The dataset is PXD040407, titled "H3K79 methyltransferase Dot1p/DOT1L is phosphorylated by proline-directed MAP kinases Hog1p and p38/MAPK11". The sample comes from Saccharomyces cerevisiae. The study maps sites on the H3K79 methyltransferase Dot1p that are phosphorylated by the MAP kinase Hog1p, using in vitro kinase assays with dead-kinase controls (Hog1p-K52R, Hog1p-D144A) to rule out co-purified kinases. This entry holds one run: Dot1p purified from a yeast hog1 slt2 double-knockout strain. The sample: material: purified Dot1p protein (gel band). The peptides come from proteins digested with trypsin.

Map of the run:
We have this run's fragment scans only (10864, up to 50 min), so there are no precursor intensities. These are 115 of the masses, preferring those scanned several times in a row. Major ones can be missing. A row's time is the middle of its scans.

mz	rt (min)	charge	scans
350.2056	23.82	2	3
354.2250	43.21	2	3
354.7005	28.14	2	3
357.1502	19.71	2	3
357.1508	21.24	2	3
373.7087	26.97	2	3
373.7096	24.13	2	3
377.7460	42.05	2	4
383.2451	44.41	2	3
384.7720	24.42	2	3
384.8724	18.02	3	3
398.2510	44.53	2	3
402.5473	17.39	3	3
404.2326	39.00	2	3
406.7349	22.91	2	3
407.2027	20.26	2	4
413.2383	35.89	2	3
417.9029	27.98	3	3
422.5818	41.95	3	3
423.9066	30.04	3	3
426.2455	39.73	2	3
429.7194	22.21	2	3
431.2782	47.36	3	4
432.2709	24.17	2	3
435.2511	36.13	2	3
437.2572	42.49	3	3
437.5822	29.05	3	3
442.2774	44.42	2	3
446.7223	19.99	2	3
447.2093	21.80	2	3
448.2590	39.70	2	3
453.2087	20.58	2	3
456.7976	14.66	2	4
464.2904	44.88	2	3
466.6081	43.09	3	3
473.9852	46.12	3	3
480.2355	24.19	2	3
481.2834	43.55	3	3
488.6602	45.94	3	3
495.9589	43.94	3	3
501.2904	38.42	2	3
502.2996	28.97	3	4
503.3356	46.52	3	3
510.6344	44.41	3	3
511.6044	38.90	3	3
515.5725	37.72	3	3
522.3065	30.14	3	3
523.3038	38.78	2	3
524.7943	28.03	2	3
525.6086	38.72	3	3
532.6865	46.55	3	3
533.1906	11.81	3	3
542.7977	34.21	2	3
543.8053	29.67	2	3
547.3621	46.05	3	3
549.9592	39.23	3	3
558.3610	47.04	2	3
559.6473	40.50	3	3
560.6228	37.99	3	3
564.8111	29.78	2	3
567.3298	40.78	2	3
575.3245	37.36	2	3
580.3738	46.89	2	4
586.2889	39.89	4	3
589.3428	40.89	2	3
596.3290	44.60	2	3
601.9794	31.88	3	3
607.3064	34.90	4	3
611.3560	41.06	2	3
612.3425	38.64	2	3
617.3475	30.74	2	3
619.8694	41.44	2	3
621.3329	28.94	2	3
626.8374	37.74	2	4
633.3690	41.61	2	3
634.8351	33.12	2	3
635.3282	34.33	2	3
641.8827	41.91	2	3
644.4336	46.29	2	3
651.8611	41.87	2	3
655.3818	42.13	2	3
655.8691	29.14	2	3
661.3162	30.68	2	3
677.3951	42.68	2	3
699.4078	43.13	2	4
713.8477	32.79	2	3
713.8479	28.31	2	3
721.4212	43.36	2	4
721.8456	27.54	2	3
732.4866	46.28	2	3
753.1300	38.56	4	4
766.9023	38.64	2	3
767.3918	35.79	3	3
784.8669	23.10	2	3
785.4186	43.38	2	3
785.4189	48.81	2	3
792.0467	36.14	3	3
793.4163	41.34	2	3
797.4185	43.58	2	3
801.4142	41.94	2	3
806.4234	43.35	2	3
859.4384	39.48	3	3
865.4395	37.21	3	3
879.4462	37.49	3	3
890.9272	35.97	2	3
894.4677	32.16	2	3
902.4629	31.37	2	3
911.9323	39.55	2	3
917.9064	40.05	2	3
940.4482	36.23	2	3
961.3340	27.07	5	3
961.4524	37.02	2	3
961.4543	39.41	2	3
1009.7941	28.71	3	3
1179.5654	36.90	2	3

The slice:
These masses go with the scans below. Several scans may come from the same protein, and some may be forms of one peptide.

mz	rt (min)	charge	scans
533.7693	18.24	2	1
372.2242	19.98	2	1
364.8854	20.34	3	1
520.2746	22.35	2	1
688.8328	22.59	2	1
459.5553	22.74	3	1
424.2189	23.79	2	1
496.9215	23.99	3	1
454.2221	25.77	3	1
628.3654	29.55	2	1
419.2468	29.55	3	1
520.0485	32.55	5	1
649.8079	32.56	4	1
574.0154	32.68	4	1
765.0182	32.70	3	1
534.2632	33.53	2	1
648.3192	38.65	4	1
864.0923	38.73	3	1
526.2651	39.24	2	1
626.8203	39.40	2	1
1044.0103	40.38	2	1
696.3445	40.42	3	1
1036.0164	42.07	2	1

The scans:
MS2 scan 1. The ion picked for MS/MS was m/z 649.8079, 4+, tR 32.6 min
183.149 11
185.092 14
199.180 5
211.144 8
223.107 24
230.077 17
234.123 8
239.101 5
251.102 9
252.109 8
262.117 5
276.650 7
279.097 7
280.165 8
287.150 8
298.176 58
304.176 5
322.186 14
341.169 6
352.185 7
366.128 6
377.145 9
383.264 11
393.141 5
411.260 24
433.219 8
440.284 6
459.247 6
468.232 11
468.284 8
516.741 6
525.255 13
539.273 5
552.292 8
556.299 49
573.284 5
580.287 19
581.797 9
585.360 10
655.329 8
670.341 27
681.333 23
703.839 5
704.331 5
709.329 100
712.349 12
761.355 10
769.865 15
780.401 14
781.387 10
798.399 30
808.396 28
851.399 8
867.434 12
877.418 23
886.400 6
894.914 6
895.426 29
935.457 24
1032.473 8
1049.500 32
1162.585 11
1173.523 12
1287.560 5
Peak identities:
y(2) 322.19
y(3) 459.25
y(4) 556.30
y(5) 670.34
y(6) 798.40
y(7) 935.46
y(7)(2+) 468.23
y(8) 1049.50
y(8)(2+) 525.26
y(9) 1162.59
y(9)(2+) 581.80
y(10)(2+) 655.33
y(11)(2+) 712.35
y(12)(2+) 769.87
y(13)(2+) 851.40
y(14)(2+) 894.91
b(2) 304.18
b(3) 433.22
b(4) 580.29
b(5) 709.33
b(6) 808.40
b(7) 895.43
b(9) 1173.52
b(10) 1287.56
y(4)-NH3 539.27
y(8)-NH3 1032.47
y(8)-NH3(2+) 516.74
y(9)-NH3(2+) 573.28
y(11)-NH3(2+) 703.84
y(12)-NH3(2+) 761.36
y(14)-NH3(2+) 886.40
b(2)-NH3 287.15
b(7)-H2O 877.42
a(4) 552.29
a(5) 681.33
a(6) 780.40
a(7) 867.43
internal SY-CO 223.11
internal DN 230.08
internal NF-CO 234.12
internal SY 251.10
internal NH 252.11
internal NF 262.12
internal YD 279.10
internal SYD 366.13
internal DNF 377.15
internal YDN 393.14
Sequence: FREFEVSYDNFINHQNPHFR
Confidence: 0.99

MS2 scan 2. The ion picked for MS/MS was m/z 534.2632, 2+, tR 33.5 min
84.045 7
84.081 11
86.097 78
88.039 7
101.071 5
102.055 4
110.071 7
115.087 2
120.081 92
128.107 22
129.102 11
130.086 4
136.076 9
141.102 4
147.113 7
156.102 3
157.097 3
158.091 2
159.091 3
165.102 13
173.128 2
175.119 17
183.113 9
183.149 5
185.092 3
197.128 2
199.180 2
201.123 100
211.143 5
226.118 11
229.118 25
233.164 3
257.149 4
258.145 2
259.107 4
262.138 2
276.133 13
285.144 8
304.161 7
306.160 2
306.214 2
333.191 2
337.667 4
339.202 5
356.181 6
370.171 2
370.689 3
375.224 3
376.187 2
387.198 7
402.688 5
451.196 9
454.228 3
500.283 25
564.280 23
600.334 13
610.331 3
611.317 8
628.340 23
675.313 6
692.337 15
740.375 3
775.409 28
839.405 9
Peak identities:
y(1) 175.12
y(2) 304.16
y(3) 451.20
y(4) 564.28
y(5) 692.34
y(6) 839.41
b(2) 229.12
b(3) 376.19
y(1)-NH3 158.09
y(3)-CH4SO 387.20
y(4)-CH4SO 500.28
y(5)-CH4SO 628.34
y(5)-NH3 675.31
y(5)-H2O(2+) 337.67
y(6)-CH4SO 775.41
a(1) 88.04
a(2) 201.12
internal FQ 276.13
E-H2O immonium 84.05
L/I immonium 86.10
Q immonium 101.07
E immonium 102.06
F immonium 120.08
Sequence: DLFQLM(+15.99)ER
Confidence: 0.99

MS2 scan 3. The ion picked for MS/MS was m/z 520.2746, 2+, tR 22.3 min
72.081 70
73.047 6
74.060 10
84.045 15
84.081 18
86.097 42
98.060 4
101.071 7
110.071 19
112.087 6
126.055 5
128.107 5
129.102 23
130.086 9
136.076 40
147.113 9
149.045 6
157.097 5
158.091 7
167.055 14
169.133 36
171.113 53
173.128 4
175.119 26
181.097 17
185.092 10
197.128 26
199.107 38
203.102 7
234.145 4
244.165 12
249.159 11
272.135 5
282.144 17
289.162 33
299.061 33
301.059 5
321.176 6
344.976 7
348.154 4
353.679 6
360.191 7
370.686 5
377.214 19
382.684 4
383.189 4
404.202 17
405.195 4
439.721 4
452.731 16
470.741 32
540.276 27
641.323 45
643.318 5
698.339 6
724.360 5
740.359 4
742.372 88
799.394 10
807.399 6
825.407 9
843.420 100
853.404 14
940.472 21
Peak identities:
y(1) 175.12
y(3) 377.21
y(4) 540.28
y(5) 641.32
y(6) 742.37
y(7) 843.42
y(8) 940.47
y(8)(2+) 470.74
b(2) 197.13
y(1)-NH3 158.09
y(3)-NH3 360.19
y(6)-H2O 724.36
y(7)-H2O 825.41
a(2) 169.13
internal PT-CO 171.11
internal PT-H2O 181.10
internal TT-H2O 185.09
internal PT 199.11
internal TT 203.10
V immonium 72.08
T immonium 74.06
R-NH3 immonium 112.09
Y immonium 136.08
Sequence: VPTTTYTTR
Confidence: 0.99

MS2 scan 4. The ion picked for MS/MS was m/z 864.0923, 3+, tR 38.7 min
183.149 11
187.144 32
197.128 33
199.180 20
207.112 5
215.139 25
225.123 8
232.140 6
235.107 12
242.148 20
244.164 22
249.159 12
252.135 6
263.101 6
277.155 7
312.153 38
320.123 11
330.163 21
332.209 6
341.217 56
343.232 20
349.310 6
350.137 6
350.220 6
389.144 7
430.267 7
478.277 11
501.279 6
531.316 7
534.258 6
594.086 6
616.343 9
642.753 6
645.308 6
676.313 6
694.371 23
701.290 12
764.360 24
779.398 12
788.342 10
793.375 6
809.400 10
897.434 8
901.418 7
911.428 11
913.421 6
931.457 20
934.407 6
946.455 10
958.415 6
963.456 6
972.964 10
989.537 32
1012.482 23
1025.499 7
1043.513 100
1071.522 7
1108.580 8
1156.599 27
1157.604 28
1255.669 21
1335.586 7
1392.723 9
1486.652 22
Peak identities:
y(3) 343.23
y(4) 430.27
y(5) 531.32
y(6) 694.37
y(7) 809.40
y(8) 946.46
y(9) 1043.51
y(10) 1156.60
y(11) 1255.67
y(12) 1392.72
b(2) 215.14
b(3) 330.16
b(5) 534.26
b(11) 1335.59
y(9)-H2O 1025.50
y(16)-H2O(2+) 963.46
b(2)-H2O 197.13
b(3)-H2O 312.15
a(2) 187.14
internal DF-CO 235.11
internal DF 263.10
internal DFG 320.12
internal HVI 350.22
internal SDW 389.14
internal PHDYTS 701.29
y(10)+i 1157.60
Sequence: LTDFGISDWYHVIPHDYTSPVK
Confidence: 0.99

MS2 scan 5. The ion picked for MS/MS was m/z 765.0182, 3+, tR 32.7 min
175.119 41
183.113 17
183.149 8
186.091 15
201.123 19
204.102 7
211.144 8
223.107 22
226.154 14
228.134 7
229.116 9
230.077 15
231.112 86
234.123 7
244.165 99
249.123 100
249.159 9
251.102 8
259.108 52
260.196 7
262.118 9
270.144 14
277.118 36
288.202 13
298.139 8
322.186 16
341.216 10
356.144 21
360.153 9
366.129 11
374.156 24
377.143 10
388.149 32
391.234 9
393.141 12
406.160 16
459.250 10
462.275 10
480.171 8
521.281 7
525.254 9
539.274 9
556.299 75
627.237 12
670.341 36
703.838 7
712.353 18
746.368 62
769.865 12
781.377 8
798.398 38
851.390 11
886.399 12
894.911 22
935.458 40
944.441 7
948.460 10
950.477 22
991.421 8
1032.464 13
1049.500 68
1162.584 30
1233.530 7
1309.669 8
Relative to scan 1, this peptide measures about 303.17 Da lighter. Recurring here: scan 1's y(7), y(8), y(8)(2+), y(9), y(11)(2+), y(12)(2+), y(13)(2+) and y(14)(2+). Moved by the same mass: scan 1's b(4) to 277.12 (b(2) here), b(5) to 406.16 (b(3) here).
Peak identities:
y(1) 175.12
y(2) 322.19
y(3) 459.25
y(4) 556.30
y(5) 670.34
y(6) 798.40
y(7) 935.46
y(8) 1049.50
y(8)(2+) 525.25
y(9) 1162.58
y(11)(2+) 712.35
y(12)(2+) 769.87
y(13)(2+) 851.39
y(14)(2+) 894.91
y(15)(2+) 944.44
b(2) 277.12
b(3) 406.16
y(4)-NH3 539.27
y(6)-NH3 781.38
y(8)-NH3 1032.46
y(11)-NH3(2+) 703.84
y(14)-NH3(2+) 886.40
b(2)-H2O 259.11
b(3)-H2O 388.15
a(2) 249.12
internal EV-CO 201.12
internal SY-CO 223.11
internal IN 228.13
internal EV 229.12
internal DN 230.08
internal NF-CO 234.12
internal SY 251.10
internal NF 262.12
internal SYD 366.13
internal DNF 377.14
internal YDN 393.14
internal SYDN 480.17
Sequence: EFEVSYDNFINHQNPHFR
Confidence: 0.99

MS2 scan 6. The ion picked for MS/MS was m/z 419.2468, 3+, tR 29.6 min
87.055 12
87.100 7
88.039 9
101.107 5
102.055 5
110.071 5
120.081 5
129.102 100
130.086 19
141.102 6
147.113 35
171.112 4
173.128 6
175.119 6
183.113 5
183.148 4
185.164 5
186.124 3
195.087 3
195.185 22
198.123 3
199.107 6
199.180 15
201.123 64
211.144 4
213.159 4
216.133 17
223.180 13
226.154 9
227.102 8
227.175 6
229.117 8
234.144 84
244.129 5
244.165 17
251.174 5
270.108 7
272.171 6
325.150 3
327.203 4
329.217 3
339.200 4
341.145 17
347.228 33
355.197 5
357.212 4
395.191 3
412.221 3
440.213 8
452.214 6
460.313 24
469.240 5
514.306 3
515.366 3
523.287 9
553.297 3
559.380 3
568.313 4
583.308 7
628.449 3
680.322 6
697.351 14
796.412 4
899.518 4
Peak identities:
y(1) 147.11
y(2) 234.14
y(3) 347.23
y(4) 460.31
y(5) 559.38
y(8) 899.52
y(9)(2+) 514.31
b(2) 229.12
b(3) 357.21
b(5) 583.31
b(6) 697.35
b(7) 796.41
y(1)-H2O 129.10
y(1)-NH3 130.09
y(2)-H2O 216.13
b(3)-H2O 339.20
b(6)-NH3 680.32
a(1) 88.04
a(2) 201.12
a(3) 329.22
internal VL-CO 185.16
internal PE-CO 199.11
internal LI-CO 199.18
internal VL 213.16
internal KP 226.15
internal PE 227.10
internal LI 227.18
internal NVL 327.20
internal PEN 341.15
internal KPE 355.20
internal PENV 440.21
internal KPEN 469.24
internal PENVL 553.30
N immonium 87.06
K immonium 101.11
E immonium 102.06
Sequence: DLKPENVLISK
Confidence: 0.99

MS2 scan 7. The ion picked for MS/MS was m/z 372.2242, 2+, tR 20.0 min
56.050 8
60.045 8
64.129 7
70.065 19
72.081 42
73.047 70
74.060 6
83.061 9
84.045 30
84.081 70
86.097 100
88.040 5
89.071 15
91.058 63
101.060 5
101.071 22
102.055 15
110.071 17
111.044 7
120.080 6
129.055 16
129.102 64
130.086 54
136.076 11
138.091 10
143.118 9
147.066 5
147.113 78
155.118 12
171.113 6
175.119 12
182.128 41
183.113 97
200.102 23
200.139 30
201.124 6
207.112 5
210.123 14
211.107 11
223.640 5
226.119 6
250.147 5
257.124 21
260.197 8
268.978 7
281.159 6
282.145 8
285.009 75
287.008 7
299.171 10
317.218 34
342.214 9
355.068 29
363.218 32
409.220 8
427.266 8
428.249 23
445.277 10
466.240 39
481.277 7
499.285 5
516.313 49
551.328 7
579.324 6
Peak identities:
y(1) 147.11
y(2) 260.20
y(3) 317.22
y(4) 445.28
y(5) 516.31
b(3) 299.17
y(1)-H2O 129.10
y(1)-NH3 130.09
y(4)-H2O 427.27
y(4)-NH3 428.25
y(5)-NH3 499.29
y(5)-NH3(2+) 250.15
b(2)-H2O 210.12
b(2)-NH3 211.11
b(3)-H2O 281.16
b(3)-NH3 282.15
b(4)-H2O 409.22
b(5)-H2O 466.24
b(6)-H2O 579.32
a(1) 101.07
a(2) 200.14
prec-H2O(2+) 363.22
internal VA-CO 143.12
internal VA 171.11
internal AQ 200.10
internal AQG 257.12
V immonium 72.08
Q-NH3 immonium 84.05
K-NH3 immonium 84.08
L/I immonium 86.10
Sequence: QVAQGIK
Confidence: 0.99

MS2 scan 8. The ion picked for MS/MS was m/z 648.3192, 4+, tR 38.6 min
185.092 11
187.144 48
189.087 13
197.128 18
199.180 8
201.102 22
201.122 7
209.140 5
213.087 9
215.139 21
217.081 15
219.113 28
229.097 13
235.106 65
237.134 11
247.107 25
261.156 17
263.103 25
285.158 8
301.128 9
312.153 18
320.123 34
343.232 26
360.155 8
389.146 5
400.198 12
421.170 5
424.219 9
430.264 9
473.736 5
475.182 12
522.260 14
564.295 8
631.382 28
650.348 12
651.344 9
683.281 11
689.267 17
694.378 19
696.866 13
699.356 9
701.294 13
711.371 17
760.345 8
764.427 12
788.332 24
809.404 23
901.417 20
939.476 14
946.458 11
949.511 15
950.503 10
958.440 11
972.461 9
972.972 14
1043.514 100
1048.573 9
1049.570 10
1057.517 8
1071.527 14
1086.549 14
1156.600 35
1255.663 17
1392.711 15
The same neutral mass as scan 4, in a different charge state and at about the same time. The peaks in common include that scan's y(4), y(6), y(7), y(8), y(9), y(10), y(11) and y(12).
Peak identities:
y(3) 343.23
y(4) 430.26
y(6) 694.38
y(7) 809.40
y(8) 946.46
y(8)(2+) 473.74
y(9) 1043.51
y(9)(2+) 522.26
y(10) 1156.60
y(11) 1255.66
y(12) 1392.71
y(12)(2+) 696.87
y(16)(2+) 972.46
y(18)(2+) 1057.52
b(2) 215.14
b(2)-H2O 197.13
b(3)-H2O 312.15
a(2) 187.14
internal DFG 320.12
internal SDW 389.15
internal YHV 400.20
internal TDFG 421.17
y(16)(2+)+i 972.97
Sequence: LTDFGISDWYHVIPHDYTSPVK
Confidence: 0.99

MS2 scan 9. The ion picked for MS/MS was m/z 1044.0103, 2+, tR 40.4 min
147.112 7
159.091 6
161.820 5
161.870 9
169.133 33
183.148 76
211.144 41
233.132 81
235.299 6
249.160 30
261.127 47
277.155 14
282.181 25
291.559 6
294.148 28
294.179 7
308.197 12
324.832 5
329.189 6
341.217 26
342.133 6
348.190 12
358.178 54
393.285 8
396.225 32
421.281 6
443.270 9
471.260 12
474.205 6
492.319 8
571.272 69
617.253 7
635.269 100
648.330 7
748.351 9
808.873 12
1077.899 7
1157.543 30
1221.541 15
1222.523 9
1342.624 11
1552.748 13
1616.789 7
Peak identities:
y(1) 147.11
y(2) 294.15
y(5) 635.27
y(6) 748.35
y(10) 1221.54
y(14) 1616.79
y(14)(2+) 808.87
b(2) 261.13
b(3) 358.18
b(4) 471.26
y(5)-CH4SO 571.27
y(5)-H2O 617.25
y(10)-CH4SO 1157.54
y(12)-CH4SO 1342.62
b(3)-CH4SO 294.18
a(2) 233.13
a(4) 443.27
internal LP-CO 183.15
internal LP 211.14
internal PIA 282.18
internal PLP 308.20
internal PIAN 396.23
internal LPLP 421.28
internal PLPIA 492.32
Sequence: M(+15.99)LPLPIANPNDFLPEDM(+15.99)K
Confidence: 0.90

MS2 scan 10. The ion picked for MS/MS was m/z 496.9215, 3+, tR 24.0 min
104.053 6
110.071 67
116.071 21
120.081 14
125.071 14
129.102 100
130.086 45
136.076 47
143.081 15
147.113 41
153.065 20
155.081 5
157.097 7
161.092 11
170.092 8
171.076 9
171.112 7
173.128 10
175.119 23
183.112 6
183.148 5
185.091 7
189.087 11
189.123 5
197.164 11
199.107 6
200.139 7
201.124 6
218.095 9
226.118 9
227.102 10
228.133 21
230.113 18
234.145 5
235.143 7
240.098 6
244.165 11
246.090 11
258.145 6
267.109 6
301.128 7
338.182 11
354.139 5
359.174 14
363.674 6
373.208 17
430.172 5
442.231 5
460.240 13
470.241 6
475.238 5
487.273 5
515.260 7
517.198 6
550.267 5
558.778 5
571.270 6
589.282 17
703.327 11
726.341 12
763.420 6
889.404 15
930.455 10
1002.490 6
Peak identities:
y(1) 147.11
y(3) 373.21
y(4) 460.24
y(5) 589.28
y(6) 726.34
y(6)(2+) 363.67
y(7) 889.40
y(8) 1002.49
b(4) 487.27
b(6) 763.42
b(8)(2+) 515.26
b(9)(2+) 558.78
y(1)-H2O 129.10
y(1)-NH3 130.09
y(2)-H2O 258.15
y(4)-H2O 442.23
y(5)-H2O 571.27
b(4)-NH3 470.24
b(9)-NH3(2+) 550.27
internal SP-CO 157.10
internal SP 185.09
internal PE-CO 199.11
internal LN-CO 200.14
internal NM-CO 218.10
internal PE 227.10
internal LN 228.13
internal NM 246.09
internal HE 267.11
internal YH 301.13
internal HES 354.14
internal LNM 359.17
internal YHE 430.17
M immonium 104.05
H immonium 110.07
Y immonium 136.08
Sequence: KLNMIYHESPEK
Confidence: 0.99

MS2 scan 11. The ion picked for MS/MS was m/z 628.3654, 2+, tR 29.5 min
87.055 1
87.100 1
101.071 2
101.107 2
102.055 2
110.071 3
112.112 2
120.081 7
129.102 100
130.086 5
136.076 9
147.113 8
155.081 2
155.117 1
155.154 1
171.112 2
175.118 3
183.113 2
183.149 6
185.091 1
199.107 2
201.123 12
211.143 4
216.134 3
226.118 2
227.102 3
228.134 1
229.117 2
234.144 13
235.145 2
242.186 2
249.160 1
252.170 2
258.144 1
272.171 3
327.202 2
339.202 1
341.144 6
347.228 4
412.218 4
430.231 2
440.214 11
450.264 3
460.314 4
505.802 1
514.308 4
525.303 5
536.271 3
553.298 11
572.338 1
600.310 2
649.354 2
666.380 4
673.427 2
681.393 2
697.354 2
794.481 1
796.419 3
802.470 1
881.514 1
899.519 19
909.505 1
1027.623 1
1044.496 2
Same neutral mass as scan 6, at another charge and at about the same time. Shared peaks include scan 6's b(6), b(7), y(1), y(2), y(3), y(4), y(8) and y(9)(2+).
Peak identities:
y(1) 147.11
y(2) 234.14
y(3) 347.23
y(4) 460.31
y(6) 673.43
y(7) 802.47
y(8) 899.52
y(8)(2+) 450.26
y(9) 1027.62
y(9)(2+) 514.31
b(2) 229.12
b(6) 697.35
b(7) 796.42
b(8) 909.51
y(1)-H2O 129.10
y(1)-NH3 130.09
y(2)-H2O 216.13
y(8)-H2O 881.51
y(9)-NH3(2+) 505.80
b(3)-H2O 339.20
a(2) 201.12
internal NVL 327.20
internal PEN 341.14
internal PENV 440.21
internal PENVL 553.30
internal PENVLI 666.38
N immonium 87.06
K immonium 101.11
E immonium 102.06
Sequence: DLKPENVLISK
Confidence: 0.99

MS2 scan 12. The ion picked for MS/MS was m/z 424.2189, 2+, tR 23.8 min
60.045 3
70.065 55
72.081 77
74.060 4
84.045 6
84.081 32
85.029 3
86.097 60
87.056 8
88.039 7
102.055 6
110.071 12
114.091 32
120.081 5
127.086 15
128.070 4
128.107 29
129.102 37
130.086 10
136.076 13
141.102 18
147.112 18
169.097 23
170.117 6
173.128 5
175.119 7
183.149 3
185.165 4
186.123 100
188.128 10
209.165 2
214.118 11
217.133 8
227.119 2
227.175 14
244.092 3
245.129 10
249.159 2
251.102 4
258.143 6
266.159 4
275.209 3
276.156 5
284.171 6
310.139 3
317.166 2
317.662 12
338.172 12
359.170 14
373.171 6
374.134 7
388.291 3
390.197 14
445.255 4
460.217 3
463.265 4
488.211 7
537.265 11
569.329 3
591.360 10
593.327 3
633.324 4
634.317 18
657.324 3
Peak identities:
y(1) 147.11
y(2) 276.16
y(3) 390.20
y(4) 537.27
y(5) 634.32
y(5)(2+) 317.66
b(2) 214.12
y(1)-H2O 129.10
y(1)-NH3 130.09
y(2)-H2O 258.14
y(3)-NH3 373.17
a(1) 87.06
a(2) 186.12
internal PF-CO 217.13
internal NE 244.09
internal PF 245.13
internal PFN 359.17
internal PFNE 488.21
P immonium 70.07
V immonium 72.08
E-H2O immonium 84.05
K-NH3 immonium 84.08
E immonium 102.06
F immonium 120.08
Sequence: NVPFNEK
Confidence: 0.98

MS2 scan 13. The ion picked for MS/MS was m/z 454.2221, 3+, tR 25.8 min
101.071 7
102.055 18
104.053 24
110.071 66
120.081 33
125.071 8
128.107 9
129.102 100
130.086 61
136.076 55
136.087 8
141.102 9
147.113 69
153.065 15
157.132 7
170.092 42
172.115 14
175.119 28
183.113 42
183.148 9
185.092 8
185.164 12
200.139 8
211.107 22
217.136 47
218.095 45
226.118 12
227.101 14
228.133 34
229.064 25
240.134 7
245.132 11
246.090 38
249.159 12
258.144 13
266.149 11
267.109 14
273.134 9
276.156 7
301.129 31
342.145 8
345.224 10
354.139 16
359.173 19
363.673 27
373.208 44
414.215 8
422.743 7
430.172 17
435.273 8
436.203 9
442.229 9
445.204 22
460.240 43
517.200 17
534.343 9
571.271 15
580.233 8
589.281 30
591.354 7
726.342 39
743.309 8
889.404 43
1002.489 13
Against scan 10, the neutral mass is about 128.10 Da lighter. The peaks in common include scan 10's y(1), y(3), y(4), y(5), y(6), y(6)(2+), y(7) and y(8). Moved by the same mass: scan 10's b(4) to 359.17 (b(3) here).
Peak identities:
y(1) 147.11
y(2) 276.16
y(3) 373.21
y(4) 460.24
y(5) 589.28
y(6) 726.34
y(6)(2+) 363.67
y(7) 889.40
y(7)(2+) 445.20
y(8) 1002.49
b(2) 228.13
b(3) 359.17
y(1)-H2O 129.10
y(1)-NH3 130.09
y(2)-H2O 258.14
y(4)-H2O 442.23
y(5)-H2O 571.27
y(7)-H2O(2+) 436.20
b(2)-NH3 211.11
b(3)-NH3 342.15
a(2) 200.14
internal SP 185.09
internal MI-CO 217.14
internal NM-CO 218.10
internal PE 227.10
internal MI 245.13
internal NM 246.09
internal HE 267.11
internal YH-CO 273.13
internal YH 301.13
internal HES 354.14
internal IYH 414.22
internal YHE 430.17
internal YHES 517.20
E immonium 102.06
M immonium 104.05
H immonium 110.07
Y immonium 136.08
Sequence: LNMIYHESPEK
Confidence: 0.99

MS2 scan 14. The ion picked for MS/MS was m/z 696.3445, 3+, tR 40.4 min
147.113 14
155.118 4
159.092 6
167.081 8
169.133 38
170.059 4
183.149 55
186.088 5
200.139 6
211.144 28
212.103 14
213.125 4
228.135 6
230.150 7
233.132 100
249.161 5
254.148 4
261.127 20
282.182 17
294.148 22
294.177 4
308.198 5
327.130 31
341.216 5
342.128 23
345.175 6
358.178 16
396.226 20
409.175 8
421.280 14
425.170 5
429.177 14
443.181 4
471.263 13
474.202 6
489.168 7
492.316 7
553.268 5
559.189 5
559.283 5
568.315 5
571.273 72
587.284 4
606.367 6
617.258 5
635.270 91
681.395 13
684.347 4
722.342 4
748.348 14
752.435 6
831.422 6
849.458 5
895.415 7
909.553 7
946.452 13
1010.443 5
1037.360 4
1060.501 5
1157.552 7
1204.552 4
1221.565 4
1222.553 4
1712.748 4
Same neutral mass as scan 9, at another charge and at about the same time. Recurring here: that scan's b(2), b(3), b(4), y(1), y(2), y(5) and y(6).
Peak identities:
y(1) 147.11
y(2) 294.15
y(3) 409.18
y(5) 635.27
y(6) 748.35
y(7) 895.42
y(8) 1010.44
b(2) 261.13
b(3) 358.18
b(4) 471.26
b(5) 568.32
b(6) 681.40
b(7) 752.44
y(2)-CH4SO 230.15
y(3)-CH4SO 345.18
y(5)-CH4SO 571.27
y(5)-H2O 617.26
y(7)-CH4SO 831.42
y(8)-CH4SO 946.45
y(10)-CH4SO 1157.55
b(8)-NH3 849.46
a(2) 233.13
internal PIA 282.18
internal PLP 308.20
internal PND 327.13
internal PED 342.13
internal PIAN 396.23
internal LPLP 421.28
internal PEDM(+15.99) 489.17
internal PLPIA 492.32
internal PNDFL 587.28
Sequence: M(+15.99)LPLPIANPNDFLPEDM(+15.99)K
Confidence: 0.99

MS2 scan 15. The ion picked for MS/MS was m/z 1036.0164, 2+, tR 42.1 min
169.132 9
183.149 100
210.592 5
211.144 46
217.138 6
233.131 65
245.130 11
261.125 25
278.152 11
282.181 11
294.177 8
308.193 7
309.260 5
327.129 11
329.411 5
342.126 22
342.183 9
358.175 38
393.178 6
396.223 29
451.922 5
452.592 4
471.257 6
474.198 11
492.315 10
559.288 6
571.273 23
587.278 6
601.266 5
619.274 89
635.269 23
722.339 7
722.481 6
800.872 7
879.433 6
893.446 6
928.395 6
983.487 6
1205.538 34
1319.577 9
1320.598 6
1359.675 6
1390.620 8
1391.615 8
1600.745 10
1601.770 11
Relative to scan 9, the neutral mass is about 15.99 Da lighter. Shared peaks include that scan's b(2), b(3) and b(4). Moved by the same mass, divided by the ion's charge: scan 9's y(2) to 278.15, y(5) to 619.27, y(10) to 1205.54, y(14)(2+) to 800.87.
Peak identities:
y(2) 278.15
y(3) 393.18
y(5) 619.27
y(7) 879.43
y(10) 1205.54
y(11) 1319.58
y(12) 1390.62
y(14) 1600.75
y(14)(2+) 800.87
b(2) 261.13
b(3) 358.18
b(4) 471.26
y(5)-H2O 601.27
b(3)-CH4SO 294.18
a(2) 233.13
internal LP-CO 183.15
internal LP 211.14
internal PIA 282.18
internal PLP 308.19
internal PND 327.13
internal PED 342.13
internal PIAN 396.22
internal PLPIA 492.32
internal PNDFL 587.28
y(12)+i 1391.62
Sequence: M(+15.99)LPLPIANPNDFLPEDMK
Confidence: 0.99

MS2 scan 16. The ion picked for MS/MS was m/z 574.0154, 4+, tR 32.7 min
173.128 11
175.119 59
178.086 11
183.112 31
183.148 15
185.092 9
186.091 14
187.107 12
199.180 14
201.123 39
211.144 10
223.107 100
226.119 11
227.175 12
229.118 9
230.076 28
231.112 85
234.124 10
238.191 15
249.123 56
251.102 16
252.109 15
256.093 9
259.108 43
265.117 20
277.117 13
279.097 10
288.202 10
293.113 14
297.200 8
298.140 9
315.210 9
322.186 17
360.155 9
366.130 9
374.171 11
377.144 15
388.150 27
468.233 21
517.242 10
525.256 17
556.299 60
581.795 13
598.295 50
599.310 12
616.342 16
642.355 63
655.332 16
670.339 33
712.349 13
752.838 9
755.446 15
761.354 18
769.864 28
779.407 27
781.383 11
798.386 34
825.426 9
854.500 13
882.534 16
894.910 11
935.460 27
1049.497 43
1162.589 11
The same neutral mass as scan 5, at another charge and at about the same time. The peaks in common include that scan's y(6), y(7), y(8), y(8)(2+), y(9), y(11)(2+), y(12)(2+) and y(14)(2+).
Peak identities:
y(1) 175.12
y(2) 322.19
y(4) 556.30
y(5) 670.34
y(6) 798.39
y(7) 935.46
y(7)(2+) 468.23
y(8) 1049.50
y(8)(2+) 525.26
y(9) 1162.59
y(9)(2+) 581.80
y(10)(2+) 655.33
y(11)(2+) 712.35
y(12)(2+) 769.86
y(14)(2+) 894.91
b(2) 277.12
y(6)-NH3 781.38
y(12)-NH3(2+) 761.35
b(2)-H2O 259.11
b(3)-H2O 388.15
a(2) 249.12
internal VS 187.11
internal EV-CO 201.12
internal SY-CO 223.11
internal EV 229.12
internal DN 230.08
internal SY 251.10
internal NH 252.11
internal YD 279.10
internal SYD 366.13
internal DNF 377.14
Sequence: EFEVSYDNFINHQNPHFR
Confidence: 0.99

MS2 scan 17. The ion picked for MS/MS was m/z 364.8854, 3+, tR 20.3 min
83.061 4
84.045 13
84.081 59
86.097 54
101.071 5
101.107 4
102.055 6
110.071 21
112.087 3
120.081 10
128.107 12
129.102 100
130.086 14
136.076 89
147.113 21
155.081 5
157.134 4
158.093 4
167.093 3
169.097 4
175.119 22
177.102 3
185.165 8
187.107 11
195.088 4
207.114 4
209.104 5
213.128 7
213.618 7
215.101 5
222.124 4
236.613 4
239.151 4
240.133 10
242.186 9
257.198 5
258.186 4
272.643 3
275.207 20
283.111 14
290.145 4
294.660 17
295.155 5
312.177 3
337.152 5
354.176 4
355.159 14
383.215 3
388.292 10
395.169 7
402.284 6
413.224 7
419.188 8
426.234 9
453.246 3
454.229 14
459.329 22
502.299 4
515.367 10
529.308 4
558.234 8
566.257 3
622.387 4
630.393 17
Peak identities:
y(1) 147.11
y(2) 275.21
y(3) 388.29
y(4) 459.33
y(5) 622.39
y(1)-H2O 129.10
y(1)-NH3 130.09
y(2)-H2O 257.20
b(2)-H2O 239.15
b(2)-NH3 240.13
b(2)-H2O(2+) 120.08
b(3)-H2O 354.18
b(3)-NH3 355.16
b(4)-H2O 453.25
b(4)-NH3 454.23
a(1) 101.07
Q-NH3 immonium 84.05
K-NH3 immonium 84.08
L/I immonium 86.10
K immonium 101.11
Y immonium 136.08
Sequence: QKDVYALKK
Confidence: 0.99

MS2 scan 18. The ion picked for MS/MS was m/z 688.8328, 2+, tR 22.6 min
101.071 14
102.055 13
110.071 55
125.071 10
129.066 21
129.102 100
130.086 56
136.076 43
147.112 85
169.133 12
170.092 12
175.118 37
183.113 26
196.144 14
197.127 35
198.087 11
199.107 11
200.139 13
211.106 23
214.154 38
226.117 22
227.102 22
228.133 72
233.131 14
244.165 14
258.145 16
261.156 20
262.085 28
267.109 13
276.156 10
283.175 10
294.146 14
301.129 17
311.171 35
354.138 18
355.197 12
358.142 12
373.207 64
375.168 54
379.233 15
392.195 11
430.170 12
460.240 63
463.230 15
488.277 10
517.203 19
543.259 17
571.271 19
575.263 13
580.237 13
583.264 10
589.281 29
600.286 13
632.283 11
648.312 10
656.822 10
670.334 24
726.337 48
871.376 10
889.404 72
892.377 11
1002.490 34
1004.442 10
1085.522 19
Against scan 13, the neutral mass is about 16.01 Da heavier. The peaks in common include scan 13's y(1), y(2), y(3), y(4), y(5), y(6), y(7) and y(8).
Peak identities:
y(1) 147.11
y(2) 276.16
y(3) 373.21
y(4) 460.24
y(5) 589.28
y(6) 726.34
y(7) 889.40
y(8) 1002.49
y(9)(2+) 575.26
y(10)(2+) 632.28
b(2) 228.13
b(3) 375.17
b(8) 1004.44
y(1)-H2O 129.10
y(1)-NH3 130.09
y(2)-H2O 258.15
y(3)-H2O 355.20
y(5)-H2O 571.27
y(9)-CH4SO 1085.52
y(10)-CH4SO(2+) 600.29
b(2)-NH3 211.11
b(3)-CH4SO 311.17
b(3)-NH3 358.14
a(2) 200.14
internal PE-CO 199.11
internal PE 227.10
internal NM(+15.99) 262.09
internal HE 267.11
internal YH 301.13
internal HES 354.14
internal YHE 430.17
internal YHES 517.20
E immonium 102.06
H immonium 110.07
Y immonium 136.08
Sequence: LNM(+15.99)IYHESPEK
Confidence: 0.90

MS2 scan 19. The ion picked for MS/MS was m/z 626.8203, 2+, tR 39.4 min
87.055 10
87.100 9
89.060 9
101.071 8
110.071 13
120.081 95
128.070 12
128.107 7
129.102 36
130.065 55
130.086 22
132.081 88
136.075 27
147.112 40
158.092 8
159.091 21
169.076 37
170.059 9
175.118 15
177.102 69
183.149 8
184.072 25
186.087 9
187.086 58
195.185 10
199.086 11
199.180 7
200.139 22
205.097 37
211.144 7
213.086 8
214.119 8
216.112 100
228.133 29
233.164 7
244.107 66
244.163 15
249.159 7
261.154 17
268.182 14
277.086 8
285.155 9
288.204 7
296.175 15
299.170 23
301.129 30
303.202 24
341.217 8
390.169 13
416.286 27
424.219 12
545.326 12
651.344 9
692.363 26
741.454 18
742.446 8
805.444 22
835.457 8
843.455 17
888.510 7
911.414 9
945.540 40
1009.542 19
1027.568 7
Peak identities:
y(1) 147.11
y(3) 303.20
y(4) 416.29
y(5) 545.33
y(6) 692.36
y(7) 805.44
y(9) 1009.54
b(2) 244.11
b(3) 301.13
y(1)-H2O 129.10
y(1)-NH3 130.09
y(9)-CH4SO 945.54
a(2) 216.11
internal IM(+15.99)E 390.17
F immonium 120.08
W immonium 159.09
Sequence: GWGFIM(+15.99)ELGVK
Confidence: 0.99

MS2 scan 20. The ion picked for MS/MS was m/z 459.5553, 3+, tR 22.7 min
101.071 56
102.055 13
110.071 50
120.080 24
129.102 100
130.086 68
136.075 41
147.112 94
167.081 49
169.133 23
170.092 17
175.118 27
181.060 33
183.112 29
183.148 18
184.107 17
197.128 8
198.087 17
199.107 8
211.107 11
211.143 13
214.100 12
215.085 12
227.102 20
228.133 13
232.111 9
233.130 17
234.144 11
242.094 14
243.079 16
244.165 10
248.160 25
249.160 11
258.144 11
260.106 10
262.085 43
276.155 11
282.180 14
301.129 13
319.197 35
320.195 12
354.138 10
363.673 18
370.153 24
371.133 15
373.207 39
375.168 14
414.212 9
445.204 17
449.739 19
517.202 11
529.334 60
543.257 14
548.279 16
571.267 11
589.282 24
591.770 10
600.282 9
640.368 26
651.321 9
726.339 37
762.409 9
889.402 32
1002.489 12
Same neutral mass as scan 18, at another charge and at about the same time. Shared peaks include scan 18's b(3), y(1), y(2), y(3), y(5), y(6), y(7) and y(8).
Peak identities:
y(1) 147.11
y(2) 276.16
y(3) 373.21
y(5) 589.28
y(6) 726.34
y(6)(2+) 363.67
y(7) 889.40
y(7)(2+) 445.20
y(8) 1002.49
b(2) 228.13
b(3) 375.17
b(5) 651.32
y(1)-H2O 129.10
y(1)-NH3 130.09
y(2)-H2O 258.14
y(5)-H2O 571.27
b(2)-NH3 211.11
internal HES 354.14
internal IYH 414.21
internal YHES 517.20
internal IYHE 543.26
E immonium 102.06
H immonium 110.07
Y immonium 136.08
Sequence: LNM(+15.99)IYHESPEK
Confidence: 0.99

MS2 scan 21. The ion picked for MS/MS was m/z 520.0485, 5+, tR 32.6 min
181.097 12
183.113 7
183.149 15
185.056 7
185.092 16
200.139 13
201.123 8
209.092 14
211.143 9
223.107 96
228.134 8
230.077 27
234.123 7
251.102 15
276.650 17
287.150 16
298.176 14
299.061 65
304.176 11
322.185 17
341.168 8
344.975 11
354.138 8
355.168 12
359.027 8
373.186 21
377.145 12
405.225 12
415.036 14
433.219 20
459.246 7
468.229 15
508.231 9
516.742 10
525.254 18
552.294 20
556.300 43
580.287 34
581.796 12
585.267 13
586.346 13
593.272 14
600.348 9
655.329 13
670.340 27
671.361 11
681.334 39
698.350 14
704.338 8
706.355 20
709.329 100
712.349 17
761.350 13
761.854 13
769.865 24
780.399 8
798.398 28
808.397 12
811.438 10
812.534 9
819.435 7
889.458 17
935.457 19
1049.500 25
Same neutral mass as scan 1, in a different charge state and at about the same time. Shared peaks include that scan's y(7), y(7)(2+), y(8), y(8)(2+), y(9)(2+), y(10)(2+), y(11)(2+) and y(12)(2+).
Peak identities:
y(2) 322.19
y(3) 459.25
y(4) 556.30
y(5) 670.34
y(6) 798.40
y(7) 935.46
y(7)(2+) 468.23
y(8) 1049.50
y(8)(2+) 525.25
y(9)(2+) 581.80
y(10)(2+) 655.33
y(11)(2+) 712.35
y(12)(2+) 769.87
b(2) 304.18
b(3) 433.22
b(4) 580.29
b(5) 709.33
b(5)(2+) 355.17
b(6) 808.40
y(8)-NH3(2+) 516.74
y(12)-NH3(2+) 761.35
b(2)-NH3 287.15
a(3) 405.23
a(4) 552.29
a(5) 681.33
a(6) 780.40
internal IN-CO 200.14
internal SY-CO 223.11
internal IN 228.13
internal DN 230.08
internal SY 251.10
internal DNF 377.15
y(12)-NH3(2+)+i 761.85
Sequence: FREFEVSYDNFINHQNPHFR
Confidence: 0.99

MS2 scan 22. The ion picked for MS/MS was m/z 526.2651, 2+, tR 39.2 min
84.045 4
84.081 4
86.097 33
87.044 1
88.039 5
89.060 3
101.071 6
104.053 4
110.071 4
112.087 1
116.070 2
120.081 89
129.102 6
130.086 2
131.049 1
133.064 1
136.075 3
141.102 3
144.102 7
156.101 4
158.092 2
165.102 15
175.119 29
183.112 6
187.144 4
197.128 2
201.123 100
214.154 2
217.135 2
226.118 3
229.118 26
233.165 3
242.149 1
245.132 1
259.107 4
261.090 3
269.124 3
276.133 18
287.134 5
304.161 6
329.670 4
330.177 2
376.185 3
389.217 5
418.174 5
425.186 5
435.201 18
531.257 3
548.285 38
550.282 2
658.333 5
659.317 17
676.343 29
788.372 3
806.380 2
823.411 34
Relative to scan 2, the neutral mass is about 16.00 Da lighter. Recurring here: that scan's b(2), b(3), y(1) and y(2). Shifted by that mass: that scan's y(3) to 435.20, y(4) to 548.29, y(5) to 676.34, y(6) to 823.41.
Peak identities:
y(1) 175.12
y(2) 304.16
y(3) 435.20
y(4) 548.29
y(5) 676.34
y(6) 823.41
b(2) 229.12
b(3) 376.19
y(1)-NH3 158.09
y(2)-NH3 287.13
y(3)-NH3 418.17
y(4)-NH3 531.26
y(5)-H2O 658.33
y(5)-NH3 659.32
y(5)-H2O(2+) 329.67
y(6)-NH3 806.38
a(1) 88.04
a(2) 201.12
internal QL-CO 214.15
internal LM-CO 217.14
internal QL 242.15
internal LM 245.13
internal ME 261.09
internal FQ 276.13
internal LFQ 389.22
E-H2O immonium 84.05
L/I immonium 86.10
Q immonium 101.07
M immonium 104.05
R-NH3 immonium 112.09
F immonium 120.08
Sequence: DLFQLMER
Confidence: 0.99

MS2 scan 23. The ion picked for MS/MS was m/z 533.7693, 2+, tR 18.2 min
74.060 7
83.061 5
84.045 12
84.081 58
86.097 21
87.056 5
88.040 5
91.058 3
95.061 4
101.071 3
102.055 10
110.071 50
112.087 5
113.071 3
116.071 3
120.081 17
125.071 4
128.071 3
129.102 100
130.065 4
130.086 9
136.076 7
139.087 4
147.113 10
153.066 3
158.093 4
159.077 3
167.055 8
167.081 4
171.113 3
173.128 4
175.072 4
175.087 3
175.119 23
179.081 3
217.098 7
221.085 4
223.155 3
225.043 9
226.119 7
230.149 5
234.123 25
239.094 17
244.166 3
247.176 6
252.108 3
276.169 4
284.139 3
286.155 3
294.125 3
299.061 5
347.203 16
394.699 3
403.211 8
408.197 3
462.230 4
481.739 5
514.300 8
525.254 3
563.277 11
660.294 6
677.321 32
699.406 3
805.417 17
Peak identities:
y(1) 175.12
y(2) 276.17
y(3) 347.20
y(4) 462.23
y(5) 563.28
y(6) 677.32
y(7) 805.42
y(7)(2+) 403.21
y(1)-NH3 158.09
y(6)-NH3 660.29
y(7)-NH3(2+) 394.70
a(1) 87.06
a(2) 234.12
prec-NH3(2+) 525.25
T immonium 74.06
K-NH3 immonium 84.08
D immonium 88.04
R-NH3 immonium 112.09
F immonium 120.08
Sequence: NFKNTDATR
Confidence: 0.99

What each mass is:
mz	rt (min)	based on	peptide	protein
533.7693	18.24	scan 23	NFKNTDATR	PTK2
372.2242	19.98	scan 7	QVAQGIK	PTK2
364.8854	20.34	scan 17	QKDVYALKK	PTK2
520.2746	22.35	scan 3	VPTTTYTTR	PTK2
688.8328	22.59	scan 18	LNM(+15.99)IYHESPEK	PTK2
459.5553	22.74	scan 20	LNM(+15.99)IYHESPEK	PTK2
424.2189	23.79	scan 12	NVPFNEK	PTK2
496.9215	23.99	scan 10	KLNMIYHESPEK	PTK2
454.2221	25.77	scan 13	LNMIYHESPEK	PTK2
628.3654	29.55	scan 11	DLKPENVLISK	PTK2
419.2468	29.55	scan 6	DLKPENVLISK	PTK2
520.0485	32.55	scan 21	FREFEVSYDNFINHQNPHFR	PTK2
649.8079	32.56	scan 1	FREFEVSYDNFINHQNPHFR	PTK2
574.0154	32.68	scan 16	EFEVSYDNFINHQNPHFR	PTK2
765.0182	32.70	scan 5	EFEVSYDNFINHQNPHFR	PTK2
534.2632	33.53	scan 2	DLFQLM(+15.99)ER	PTK2
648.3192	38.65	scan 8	LTDFGISDWYHVIPHDYTSPVK	PTK2
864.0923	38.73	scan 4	LTDFGISDWYHVIPHDYTSPVK	PTK2
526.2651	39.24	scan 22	DLFQLMER	PTK2
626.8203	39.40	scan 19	GWGFIM(+15.99)ELGVK	PTK2
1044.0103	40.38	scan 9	M(+15.99)LPLPIANPNDFLPEDM(+15.99)K	PTK2
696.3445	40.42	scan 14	M(+15.99)LPLPIANPNDFLPEDM(+15.99)K	PTK2
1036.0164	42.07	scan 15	M(+15.99)LPLPIANPNDFLPEDMK	PTK2

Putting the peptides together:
- Scans 1, 2, 3, 4, 5, 6, 7, 8, 9, 10, 11, 12, 13, 14, 15, 16, 17, 18, 19, 20, 21, 22 and 23: 14 peptides of Serine/threonine-protein kinase PTK2/STK2 (PTK2, P47116). These scans cover residues 225-242, 278-297, 327-354, 359-365, 371-377, 388-398, 404-425, 492-511 and 529-537 of its 818 residues.